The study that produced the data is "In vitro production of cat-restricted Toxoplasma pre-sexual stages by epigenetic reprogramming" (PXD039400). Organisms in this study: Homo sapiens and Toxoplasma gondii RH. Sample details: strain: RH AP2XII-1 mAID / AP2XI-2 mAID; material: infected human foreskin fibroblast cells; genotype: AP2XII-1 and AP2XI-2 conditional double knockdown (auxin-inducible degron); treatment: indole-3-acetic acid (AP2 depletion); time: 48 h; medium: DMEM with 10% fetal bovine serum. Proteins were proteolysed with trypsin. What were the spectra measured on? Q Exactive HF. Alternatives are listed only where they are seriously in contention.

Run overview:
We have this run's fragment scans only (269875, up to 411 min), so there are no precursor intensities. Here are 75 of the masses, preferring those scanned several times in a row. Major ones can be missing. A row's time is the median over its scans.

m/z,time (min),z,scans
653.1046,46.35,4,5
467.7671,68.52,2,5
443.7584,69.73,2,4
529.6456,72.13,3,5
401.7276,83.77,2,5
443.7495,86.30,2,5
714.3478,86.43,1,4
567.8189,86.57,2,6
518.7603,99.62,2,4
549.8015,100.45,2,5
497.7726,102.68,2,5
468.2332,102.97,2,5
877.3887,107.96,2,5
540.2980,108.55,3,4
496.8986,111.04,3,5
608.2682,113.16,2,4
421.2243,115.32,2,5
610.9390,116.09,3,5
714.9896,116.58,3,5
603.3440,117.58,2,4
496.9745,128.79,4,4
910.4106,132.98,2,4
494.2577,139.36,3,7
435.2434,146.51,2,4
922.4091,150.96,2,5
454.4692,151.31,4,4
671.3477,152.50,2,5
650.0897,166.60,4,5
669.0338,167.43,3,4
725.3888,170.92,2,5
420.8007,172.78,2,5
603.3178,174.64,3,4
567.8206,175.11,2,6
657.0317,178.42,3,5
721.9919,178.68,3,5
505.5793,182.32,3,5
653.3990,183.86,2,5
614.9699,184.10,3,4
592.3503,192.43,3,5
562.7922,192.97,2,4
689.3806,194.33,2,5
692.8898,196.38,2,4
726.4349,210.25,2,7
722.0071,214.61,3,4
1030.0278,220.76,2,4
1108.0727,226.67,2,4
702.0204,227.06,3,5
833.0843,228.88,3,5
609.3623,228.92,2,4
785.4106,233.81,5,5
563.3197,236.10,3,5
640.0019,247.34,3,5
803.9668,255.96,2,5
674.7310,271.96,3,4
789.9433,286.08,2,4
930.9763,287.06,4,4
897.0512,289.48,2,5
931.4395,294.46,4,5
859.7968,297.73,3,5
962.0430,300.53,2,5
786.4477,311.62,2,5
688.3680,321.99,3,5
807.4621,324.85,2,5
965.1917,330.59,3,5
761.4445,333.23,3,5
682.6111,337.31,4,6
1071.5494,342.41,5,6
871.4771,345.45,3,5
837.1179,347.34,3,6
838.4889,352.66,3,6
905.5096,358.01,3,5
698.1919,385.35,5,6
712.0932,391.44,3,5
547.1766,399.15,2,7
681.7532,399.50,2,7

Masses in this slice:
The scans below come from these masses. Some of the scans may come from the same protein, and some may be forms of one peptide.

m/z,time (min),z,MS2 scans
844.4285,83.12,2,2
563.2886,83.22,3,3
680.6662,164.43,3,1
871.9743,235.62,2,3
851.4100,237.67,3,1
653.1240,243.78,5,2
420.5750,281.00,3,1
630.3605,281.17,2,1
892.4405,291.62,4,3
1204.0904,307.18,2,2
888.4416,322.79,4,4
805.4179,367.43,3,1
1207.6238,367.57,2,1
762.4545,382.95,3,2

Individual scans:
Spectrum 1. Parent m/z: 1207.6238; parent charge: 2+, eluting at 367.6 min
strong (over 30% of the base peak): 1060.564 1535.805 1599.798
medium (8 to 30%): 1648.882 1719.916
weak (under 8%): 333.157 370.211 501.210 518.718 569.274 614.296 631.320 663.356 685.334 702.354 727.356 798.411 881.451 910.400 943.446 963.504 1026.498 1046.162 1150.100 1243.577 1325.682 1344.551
Fragment matches: 727.356 is y6; 1599.798 is y13; 333.157 is b3; 631.320 is b6; 702.354 is b7; 663.356 is y6-CH4SO; 1026.498 is y9-CH4SO; 1535.805 is y13-CH4SO; 1648.882 is y14-CH4SO; 1719.916 is y15-CH4SO; 501.210 is b5-NH3; 614.296 is b6-NH3; 685.334 is b7-NH3; 798.411 is b8-NH3; 370.211 is internal ANLA
Ranked matches:
1) NAFANLALPLWLFSEPM[Oxidation]PPNR - very likely, 90%

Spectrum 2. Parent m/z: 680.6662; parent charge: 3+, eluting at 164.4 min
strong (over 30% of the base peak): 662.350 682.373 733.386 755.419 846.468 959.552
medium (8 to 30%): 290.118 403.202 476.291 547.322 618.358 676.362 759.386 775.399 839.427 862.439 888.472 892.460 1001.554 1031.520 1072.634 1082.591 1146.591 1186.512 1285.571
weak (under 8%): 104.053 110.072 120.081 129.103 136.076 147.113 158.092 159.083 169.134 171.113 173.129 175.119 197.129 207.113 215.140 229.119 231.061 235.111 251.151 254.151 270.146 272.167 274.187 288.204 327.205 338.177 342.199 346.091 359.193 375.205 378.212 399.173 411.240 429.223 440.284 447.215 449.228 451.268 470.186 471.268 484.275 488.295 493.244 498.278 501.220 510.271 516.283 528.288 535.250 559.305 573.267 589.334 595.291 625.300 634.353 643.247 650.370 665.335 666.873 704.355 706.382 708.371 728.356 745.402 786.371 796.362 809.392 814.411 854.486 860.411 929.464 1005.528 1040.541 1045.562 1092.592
Fragment matches: 175.119 is y1; 288.204 is y2; 547.322 is y5; 618.358 is y6; 755.419 is y7; 378.212 is y7^2; 854.486 is y8; 1082.591 is y10; 666.873 is y12^2; 231.061 is b2; 346.091 is b3; 1186.512 is b10; 1285.571 is b11; 158.092 is y1-NH3; 589.334 is y11-H2O^2; 110.072 is imm. H; 120.081 is imm. F
Ranked matches:
1) DDDTNFHIDLVHAASTLR - near certain, 99%
Another precursor seems to contribute: TGMILLAGEITSR (2+), giving 290.118 is b3; 403.202 is b4; 516.283 is b5; 662.350 is y6; 733.386 is y7; 846.468 is y8; 959.552 is y9; 1072.634 is y10

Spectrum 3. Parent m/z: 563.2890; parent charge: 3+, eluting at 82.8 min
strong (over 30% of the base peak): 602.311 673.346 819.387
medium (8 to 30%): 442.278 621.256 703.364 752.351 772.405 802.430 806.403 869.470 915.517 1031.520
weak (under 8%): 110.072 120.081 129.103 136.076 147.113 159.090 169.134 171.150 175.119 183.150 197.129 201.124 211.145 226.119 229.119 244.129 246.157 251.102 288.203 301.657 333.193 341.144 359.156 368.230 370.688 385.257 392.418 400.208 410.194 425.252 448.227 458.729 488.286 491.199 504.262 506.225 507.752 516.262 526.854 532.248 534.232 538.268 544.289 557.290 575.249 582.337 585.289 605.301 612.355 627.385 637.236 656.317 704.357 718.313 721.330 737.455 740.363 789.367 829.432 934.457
Fragment matches: 175.119 is y1; 288.203 is y2; 385.257 is y3; 442.278 is y4; 602.311 is y5; 301.657 is y5^2; 673.346 is y6; 772.405 is y7; 869.470 is y8; 557.290 is b5; 704.357 is b6; 819.387 is b7; 410.194 is b7^2; 458.729 is b8^2; 368.230 is y3-NH3; 425.252 is y4-NH3; 585.289 is y5-NH3; 656.317 is y6-NH3; 171.150 is a2; 169.134 is internal PV-CO; 183.150 is internal PI-CO; 197.129 is internal PV; 211.145 is internal PI; 244.129 is internal DK; 359.156 is internal DKD; 506.225 is internal DKDF; 120.081 is imm. F
Ranked matches:
1) VVDKDFDPVAC[Carbamidomethyl]GPIR - near certain, 99%

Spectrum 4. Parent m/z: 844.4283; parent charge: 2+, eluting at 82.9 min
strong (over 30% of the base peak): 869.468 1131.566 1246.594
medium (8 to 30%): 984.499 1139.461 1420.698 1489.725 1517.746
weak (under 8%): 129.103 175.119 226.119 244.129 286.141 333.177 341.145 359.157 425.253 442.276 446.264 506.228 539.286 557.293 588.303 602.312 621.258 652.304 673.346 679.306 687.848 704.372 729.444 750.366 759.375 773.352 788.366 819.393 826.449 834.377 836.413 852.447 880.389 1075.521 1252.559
Same neutral mass as scan 3, at another charge and at about the same time. The peaks in common include scan 3's b5, b6, b7, y1, y4, y5, y6 and y8.
Fragment matches: 175.119 is y1; 442.276 is y4; 602.312 is y5; 673.346 is y6; 869.468 is y8; 984.499 is y9; 1131.566 is y10; 687.848 is y12^2; 1489.725 is y13; 557.293 is b5; 704.372 is b6; 819.393 is b7; 1246.594 is b11; 652.304 is b12^2; 425.253 is y4-NH3; 852.447 is y8-NH3; 539.286 is b5-H2O; 244.129 is internal DK; 359.157 is internal DKD; 506.228 is internal DKDF
Ranked matches:
1) VVDKDFDPVAC[Carbamidomethyl]GPIR - near certain, 99%

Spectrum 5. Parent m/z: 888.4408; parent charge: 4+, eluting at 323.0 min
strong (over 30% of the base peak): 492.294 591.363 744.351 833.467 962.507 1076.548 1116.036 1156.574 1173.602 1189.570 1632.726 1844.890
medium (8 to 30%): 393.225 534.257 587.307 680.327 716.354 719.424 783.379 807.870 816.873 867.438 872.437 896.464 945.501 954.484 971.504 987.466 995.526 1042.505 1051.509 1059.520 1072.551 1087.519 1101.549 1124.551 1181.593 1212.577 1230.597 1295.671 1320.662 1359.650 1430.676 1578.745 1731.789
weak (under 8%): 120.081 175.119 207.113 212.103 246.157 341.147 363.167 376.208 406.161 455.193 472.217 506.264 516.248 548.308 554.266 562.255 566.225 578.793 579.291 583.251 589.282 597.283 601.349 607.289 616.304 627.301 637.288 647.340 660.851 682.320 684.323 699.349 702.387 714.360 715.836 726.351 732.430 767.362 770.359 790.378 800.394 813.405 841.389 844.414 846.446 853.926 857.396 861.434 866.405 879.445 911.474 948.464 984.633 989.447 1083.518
Fragment matches: 175.119 is y1; 246.157 is y2; 393.225 is y3; 492.294 is y4; 591.363 is y5; 719.424 is y6; 833.467 is y7; 962.507 is y8; 1076.548 is y9; 1173.602 is y10; 587.307 is y10^2; 1320.662 is y11; 660.851 is y11^2; 1578.745 is y13; 853.926 is y14^2; 363.167 is b3; 607.289 is b5; 744.351 is b6; 841.389 is b7; 954.484 is b8; 1101.549 is b9; 1230.597 is b10; 1359.650 is b11; 680.327 is b11^2; 1430.676 is b12; 715.836 is b12^2; 1632.726 is b14; 816.873 is b14^2; 1731.789 is b15; 866.405 is b15^2; 1844.890 is b16; 1051.509 is b18^2; 1116.036 is b19^2; 1189.570 is b20^2; 987.466 is b25^3; 702.387 is y6-NH3; 1059.520 is y9-NH3; 1156.574 is y10-NH3; 578.793 is y10-NH3^2; 716.354 is y12-H2O^2; 589.282 is b5-H2O; 726.351 is b6-H2O; 1212.577 is b10-H2O; 807.870 is b14-H2O^2; 857.396 is b15-H2O^2; 1042.505 is b18-H2O^2; 207.113 is a2; 813.405 is a7; 212.103 is internal PN; 341.147 is internal PNE; 406.161 is internal FEE; 534.257 is internal KEEF; 583.251 is internal PNENQ; 682.320 is internal PNENQV; 120.081 is imm. F
Ranked matches:
1) FSQMLHPIFEEASDVIKEEFPNENQVVFAR - near certain, 99%

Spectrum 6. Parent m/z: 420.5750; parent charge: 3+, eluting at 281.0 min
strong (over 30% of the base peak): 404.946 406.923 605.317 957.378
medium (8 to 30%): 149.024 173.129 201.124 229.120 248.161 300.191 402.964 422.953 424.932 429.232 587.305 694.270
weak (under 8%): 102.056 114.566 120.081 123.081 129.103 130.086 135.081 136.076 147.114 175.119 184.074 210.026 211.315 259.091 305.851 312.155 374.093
Fragment matches: 147.114 is y1; 248.161 is y2; 605.317 is y5; 201.124 is b2; 300.191 is b3; 429.232 is b4; 129.103 is y1-H2O; 130.086 is y1-NH3; 587.305 is y5-H2O; 173.129 is a2; 102.056 is imm. E
Ranked matches:
1) SIVELIEEVTK - near certain, 99%

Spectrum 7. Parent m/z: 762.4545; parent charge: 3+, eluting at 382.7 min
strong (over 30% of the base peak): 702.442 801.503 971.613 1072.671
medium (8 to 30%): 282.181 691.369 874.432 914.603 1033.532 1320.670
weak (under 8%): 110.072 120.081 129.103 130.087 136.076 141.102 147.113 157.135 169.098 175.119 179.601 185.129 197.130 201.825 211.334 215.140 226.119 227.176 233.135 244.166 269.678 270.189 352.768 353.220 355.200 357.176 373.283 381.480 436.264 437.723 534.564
Fragment matches: 147.113 is y1; 373.283 is y3; 702.442 is y6; 801.503 is y7; 914.603 is y8; 971.613 is y9; 1072.671 is y10; 227.176 is b2; 129.103 is y1-H2O; 130.087 is y1-NH3; 141.102 is internal PA-CO; 157.135 is internal AI-CO; 169.098 is internal PA; 185.129 is internal AI; 197.130 is internal IT-H2O; 215.140 is internal IT; 282.181 is internal IPA; 353.220 is internal PAIA
Ranked matches:
1) IIPAIATTTAM[Oxidation]ITGLVSLELLK - very likely, 90%

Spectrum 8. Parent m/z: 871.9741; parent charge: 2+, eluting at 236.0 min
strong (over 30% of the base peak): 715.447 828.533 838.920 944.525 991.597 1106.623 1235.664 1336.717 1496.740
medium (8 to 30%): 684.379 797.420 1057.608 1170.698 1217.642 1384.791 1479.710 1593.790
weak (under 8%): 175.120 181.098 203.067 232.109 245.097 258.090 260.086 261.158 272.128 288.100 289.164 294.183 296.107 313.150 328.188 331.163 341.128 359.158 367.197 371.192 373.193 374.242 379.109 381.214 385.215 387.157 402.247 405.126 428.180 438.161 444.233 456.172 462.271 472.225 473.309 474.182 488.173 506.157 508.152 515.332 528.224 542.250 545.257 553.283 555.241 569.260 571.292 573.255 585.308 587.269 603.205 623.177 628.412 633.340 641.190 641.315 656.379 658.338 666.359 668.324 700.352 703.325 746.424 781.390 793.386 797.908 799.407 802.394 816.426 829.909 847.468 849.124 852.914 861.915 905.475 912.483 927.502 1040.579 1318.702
Fragment matches: 261.158 is y2; 374.242 is y3; 473.309 is y4; 633.340 is y5; 746.424 is y6; 847.468 is y7; 944.525 is y8; 1057.608 is y9; 1170.698 is y10; 1384.791 is y12; 203.067 is b2; 260.086 is b3; 359.158 is b4; 474.182 is b5; 573.255 is b6; 799.407 is b8; 927.502 is y8-NH3; 1040.579 is y9-NH3; 684.379 is y12-NH3^2; 456.172 is b5-H2O; 555.241 is b6-H2O; 668.324 is b7-H2O; 331.163 is a4; 545.257 is a6; 328.188 is internal DVL; 371.192 is internal GVDV; 373.193 is internal IC[Carbamidomethyl]V; 472.225 is internal PTIC[Carbamidomethyl]; 571.292 is internal PTIC[Carbamidomethyl]V
Ranked matches:
1) SDGVDVLLPTIC[Carbamidomethyl]VLNK - near certain, 99%

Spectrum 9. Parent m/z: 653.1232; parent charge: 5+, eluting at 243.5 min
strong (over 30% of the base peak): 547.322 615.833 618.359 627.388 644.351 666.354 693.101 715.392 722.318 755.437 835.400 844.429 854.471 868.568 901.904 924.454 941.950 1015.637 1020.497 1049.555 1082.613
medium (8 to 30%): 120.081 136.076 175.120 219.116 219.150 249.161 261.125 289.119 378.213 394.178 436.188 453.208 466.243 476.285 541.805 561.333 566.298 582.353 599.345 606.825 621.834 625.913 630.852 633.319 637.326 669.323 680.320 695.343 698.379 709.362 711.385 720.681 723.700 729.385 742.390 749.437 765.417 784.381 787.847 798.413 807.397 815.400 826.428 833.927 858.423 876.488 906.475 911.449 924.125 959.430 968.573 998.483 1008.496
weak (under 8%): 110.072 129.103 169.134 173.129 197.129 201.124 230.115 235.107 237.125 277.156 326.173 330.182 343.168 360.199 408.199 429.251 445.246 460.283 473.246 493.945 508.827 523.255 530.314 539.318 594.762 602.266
Relative to scan 2, this peptide measures about 1221.60 Da heavier. Shared peaks include scan 2's y1, y5, y6, y7^2 and y10.
Fragment matches: 175.120 is y1; 476.285 is y4; 547.322 is y5; 618.359 is y6; 378.213 is y7^2; 1082.613 is y10; 541.805 is y10^2; 493.945 is y13^3; 1020.497 is y18^2; 815.400 is y21^3; 858.423 is y22^3; 394.178 is b3; 669.323 is b11^2; 330.182 is b3-CH4SO; 429.251 is b4-CH4SO; 219.116 is a2; 230.115 is internal AAS; 326.173 is internal PVE; 110.072 is imm. H; 120.081 is imm. F
Ranked matches:
1) M[Oxidation]VFVPVEFEKDDDTNFHIDLVHAASTLR - very likely, 90%

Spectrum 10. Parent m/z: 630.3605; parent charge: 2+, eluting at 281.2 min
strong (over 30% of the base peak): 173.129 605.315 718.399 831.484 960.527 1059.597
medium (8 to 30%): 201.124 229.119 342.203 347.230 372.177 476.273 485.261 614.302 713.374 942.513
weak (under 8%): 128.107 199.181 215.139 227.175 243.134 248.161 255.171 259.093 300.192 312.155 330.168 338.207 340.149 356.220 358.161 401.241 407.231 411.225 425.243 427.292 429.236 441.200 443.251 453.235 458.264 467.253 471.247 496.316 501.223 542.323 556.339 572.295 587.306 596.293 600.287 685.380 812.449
The same neutral mass as scan 6, in a different charge state and at about the same time. Shared peaks include scan 6's b2, b3, b4, y2 and y5.
Fragment matches: 248.161 is y2; 347.230 is y3; 476.273 is y4; 605.315 is y5; 718.399 is y6; 831.484 is y7; 960.527 is y8; 1059.597 is y9; 201.124 is b2; 300.192 is b3; 429.236 is b4; 542.323 is b5; 458.264 is y4-H2O; 587.306 is y5-H2O; 942.513 is y8-H2O; 411.225 is b4-H2O; 173.129 is a2; 401.241 is a4; 199.181 is internal LI-CO; 215.139 is internal EL-CO; 227.175 is internal LI; 229.119 is internal VE; 243.134 is internal EL; 259.093 is internal EE; 312.155 is internal EVT-H2O; 330.168 is internal EVT; 338.207 is internal ELI-H2O; 340.149 is internal EEV-H2O; 342.203 is internal IVE; 356.220 is internal ELI; 358.161 is internal EEV; 372.177 is internal IEE; 471.247 is internal IEEV; 485.261 is internal ELIE
Ranked matches:
1) SIVELIEEVTK - near certain, 99%

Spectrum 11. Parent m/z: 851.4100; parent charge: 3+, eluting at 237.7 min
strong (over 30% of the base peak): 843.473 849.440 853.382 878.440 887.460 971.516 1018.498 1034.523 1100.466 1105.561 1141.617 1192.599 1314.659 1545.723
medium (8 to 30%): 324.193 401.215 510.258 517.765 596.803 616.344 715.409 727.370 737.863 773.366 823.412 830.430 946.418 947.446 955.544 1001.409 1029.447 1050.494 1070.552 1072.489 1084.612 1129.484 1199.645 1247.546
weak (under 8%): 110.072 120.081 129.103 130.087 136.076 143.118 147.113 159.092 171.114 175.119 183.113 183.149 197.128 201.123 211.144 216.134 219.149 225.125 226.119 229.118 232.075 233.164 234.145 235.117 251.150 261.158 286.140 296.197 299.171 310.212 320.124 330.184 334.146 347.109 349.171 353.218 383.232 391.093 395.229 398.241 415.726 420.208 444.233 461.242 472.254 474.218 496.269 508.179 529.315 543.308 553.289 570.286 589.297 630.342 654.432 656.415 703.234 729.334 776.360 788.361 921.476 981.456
Fragment matches: 175.119 is y1; 401.215 is y3; 529.315 is y4; 616.344 is y5; 715.409 is y6; 830.430 is y7; 415.726 is y7^2; 887.460 is y8; 444.233 is y8^2; 1034.523 is y9; 517.765 is y9^2; 1105.561 is y10; 553.289 is y10^2; 1192.599 is y11; 596.803 is y11^2; 171.114 is b2; 398.241 is b4; 878.440 is b8; 1029.447 is b9; 1100.466 is b10; 1247.546 is b11; 853.382 is b16-NH3^2; 143.118 is a2; 183.113 is internal LS-H2O; 201.123 is internal LS; 216.134 is internal SK; 233.164 is internal FL-CO; 251.150 is internal LH; 261.158 is internal FL; 299.171 is internal ANI; 320.124 is internal FGD; 110.072 is imm. H; 120.081 is imm. F
Ranked matches:
1) VANILHDDC[Trioxidation]AFLSAFGDVSKPER - very likely, 85%

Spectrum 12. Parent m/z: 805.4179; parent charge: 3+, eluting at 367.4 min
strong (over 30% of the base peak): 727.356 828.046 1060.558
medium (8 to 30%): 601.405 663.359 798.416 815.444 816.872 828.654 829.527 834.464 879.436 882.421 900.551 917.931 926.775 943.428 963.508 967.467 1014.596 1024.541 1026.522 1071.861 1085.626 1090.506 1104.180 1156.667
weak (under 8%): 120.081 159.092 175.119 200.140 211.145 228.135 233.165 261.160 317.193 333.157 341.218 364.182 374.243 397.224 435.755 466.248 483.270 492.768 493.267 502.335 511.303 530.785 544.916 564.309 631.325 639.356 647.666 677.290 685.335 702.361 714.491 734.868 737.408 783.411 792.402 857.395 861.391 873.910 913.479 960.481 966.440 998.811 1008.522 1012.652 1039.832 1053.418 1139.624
The same neutral mass as scan 1, in a different charge state and at about the same time. Recurring here: scan 1's b3, b6, b7 and y6.
Fragment matches: 175.119 is y1; 483.270 is y4; 727.356 is y6; 364.182 is y6^2; 943.428 is y8; 1090.506 is y9; 333.157 is b3; 631.325 is b6; 702.361 is b7; 815.444 is b8; 466.248 is y4-NH3; 663.359 is y6-CH4SO; 792.402 is y7-CH4SO; 879.436 is y8-CH4SO; 685.335 is b7-NH3; 798.416 is b8-NH3; 120.081 is imm. F; 159.092 is imm. W
Ranked matches:
1) NAFANLALPLWLFSEPM[Oxidation]PPNR - very likely, 90%

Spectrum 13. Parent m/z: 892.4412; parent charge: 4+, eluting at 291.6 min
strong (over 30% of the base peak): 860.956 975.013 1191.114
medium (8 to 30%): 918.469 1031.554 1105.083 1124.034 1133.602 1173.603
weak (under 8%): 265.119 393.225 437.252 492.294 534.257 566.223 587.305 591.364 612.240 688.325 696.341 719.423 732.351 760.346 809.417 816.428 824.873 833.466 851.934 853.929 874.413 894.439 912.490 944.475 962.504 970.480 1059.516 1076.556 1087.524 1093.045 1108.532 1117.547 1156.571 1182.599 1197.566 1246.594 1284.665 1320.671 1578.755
Relative to scan 5, this peptide measures about 16.00 Da heavier. Recurring here: scan 5's y7, y8, y9, y10, y10^2, y11, y13 and y14^2. Shifted by that mass, divided by the ion's charge: scan 5's b6 to 760.346, b8 to 970.480, b9 to 1117.547, b10 to 1246.594, b11^2 to 688.325.
Fragment matches: 393.225 is y3; 492.294 is y4; 591.364 is y5; 719.423 is y6; 833.466 is y7; 962.504 is y8; 1076.556 is y9; 1173.603 is y10; 587.305 is y10^2; 1320.671 is y11; 1578.755 is y13; 853.929 is y14^2; 760.346 is b6; 970.480 is b8; 1117.547 is b9; 1246.594 is b10; 688.325 is b11^2; 824.873 is b14^2; 874.413 is b15^2; 1059.516 is b18^2; 1124.034 is b19^2; 1197.566 is b20^2; 816.428 is y7-NH3; 1156.571 is y10-NH3; 1182.599 is b10-CH4SO; 732.351 is a6; 534.257 is internal KEEF
Ranked matches:
1) FSQM[Oxidation]LHPIFEEASDVIKEEFPNENQVVFAR - near certain, 99%

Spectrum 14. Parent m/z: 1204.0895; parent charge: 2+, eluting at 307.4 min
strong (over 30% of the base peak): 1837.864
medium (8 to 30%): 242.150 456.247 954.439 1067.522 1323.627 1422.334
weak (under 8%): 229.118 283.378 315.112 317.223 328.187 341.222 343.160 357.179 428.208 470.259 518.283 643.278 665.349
Fragment matches: 518.283 is y4; 665.349 is y5; 954.439 is y7; 1067.522 is y8; 1323.627 is y10; 1837.864 is y15; 242.150 is b2; 341.222 is b3; 456.247 is b4; 229.118 is internal DI; 315.112 is internal PGC[Carbamidomethyl]; 328.187 is internal VDI; 343.160 is internal QVD
Ranked matches:
1) IQVDIPGC[Carbamidomethyl]TVQQLC[Carbamidomethyl]EFLEEK as its M+1 isotope - very likely, 90%

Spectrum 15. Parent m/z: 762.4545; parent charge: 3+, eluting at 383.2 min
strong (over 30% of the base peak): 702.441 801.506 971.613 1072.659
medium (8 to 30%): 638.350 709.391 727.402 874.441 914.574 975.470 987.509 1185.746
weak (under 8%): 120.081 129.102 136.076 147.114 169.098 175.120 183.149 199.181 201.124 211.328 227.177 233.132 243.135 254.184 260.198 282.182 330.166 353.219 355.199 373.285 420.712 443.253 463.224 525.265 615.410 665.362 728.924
The same precursor as scan 7. The peaks in common include that scan's b2, y1, y3, y6, y7, y9 and y10.
Fragment matches: 147.114 is y1; 260.198 is y2; 373.285 is y3; 615.410 is y5; 702.441 is y6; 801.506 is y7; 971.613 is y9; 1072.659 is y10; 1185.746 is y11; 227.177 is b2; 129.102 is y1-H2O; 199.181 is a2; 169.098 is internal PA; 201.124 is internal SL; 243.135 is internal LE; 282.182 is internal IPA; 330.166 is internal SLE; 353.219 is internal PAIA; 443.253 is internal SLEL
Ranked matches:
1) IIPAIATTTAM[Oxidation]ITGLVSLELLK - near certain, 99%

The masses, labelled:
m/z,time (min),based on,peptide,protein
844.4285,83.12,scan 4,VVDKDFDPVAC[Carbamidomethyl]GPIR,E1 ubiquitin-activating enzyme (A0A7J6KC41)
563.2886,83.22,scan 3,VVDKDFDPVAC[Carbamidomethyl]GPIR,E1 ubiquitin-activating enzyme (A0A7J6KC41)
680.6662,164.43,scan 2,DDDTNFHIDLVHAASTLR,E1 ubiquitin-activating enzyme (A0A7J6KC41)
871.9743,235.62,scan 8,SDGVDVLLPTIC[Carbamidomethyl]VLNK,E1 ubiquitin-activating enzyme (A0A7J6KC41)
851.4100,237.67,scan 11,VANILHDDC[Trioxidation]AFLSAFGDVSKPER,ERP44
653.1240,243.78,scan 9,M[Oxidation]VFVPVEFEKDDDTNFHIDLVHAASTLR,E1 ubiquitin-activating enzyme (A0A7J6KC41)
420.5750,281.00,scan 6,SIVELIEEVTK,E1 ubiquitin-activating enzyme (A0A7J6KC41)
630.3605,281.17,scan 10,SIVELIEEVTK,E1 ubiquitin-activating enzyme (A0A7J6KC41)
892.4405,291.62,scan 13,FSQM[Oxidation]LHPIFEEASDVIKEEFPNENQVVFAR,ERP44
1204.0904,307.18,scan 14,IQVDIPGC[Carbamidomethyl]TVQQLC[Carbamidomethyl]EFLEEK as its M+1 isotope,E1 ubiquitin-activating enzyme (A0A7J6KC41)
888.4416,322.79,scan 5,FSQMLHPIFEEASDVIKEEFPNENQVVFAR,ERP44
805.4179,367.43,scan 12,NAFANLALPLWLFSEPM[Oxidation]PPNR,E1 ubiquitin-activating enzyme (A0A7J6KC41)
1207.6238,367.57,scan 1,NAFANLALPLWLFSEPM[Oxidation]PPNR,E1 ubiquitin-activating enzyme (A0A7J6KC41)
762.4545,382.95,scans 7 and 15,IIPAIATTTAM[Oxidation]ITGLVSLELLK,E1 ubiquitin-activating enzyme (A0A7J6KC41)

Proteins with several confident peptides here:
- Scans 1, 2, 3, 4, 6, 7, 8, 9, 10, 12, 14 and 15: 8 peptides of E1 ubiquitin-activating enzyme (TGRH88_014940, A0A7J6KC41, Toxoplasma gondii). These scans cover residues 870-897, 918-939, 953-988, 1000-1019, 1050-1060 and 1077-1092 of its 1092 residues.
- Scans 5, 11 and 13: 2 peptides of Endoplasmic reticulum resident protein 44 (ERP44, Q9BS26, Homo sapiens). These scans cover residues 60-89 and 181-203 of its 406 residues.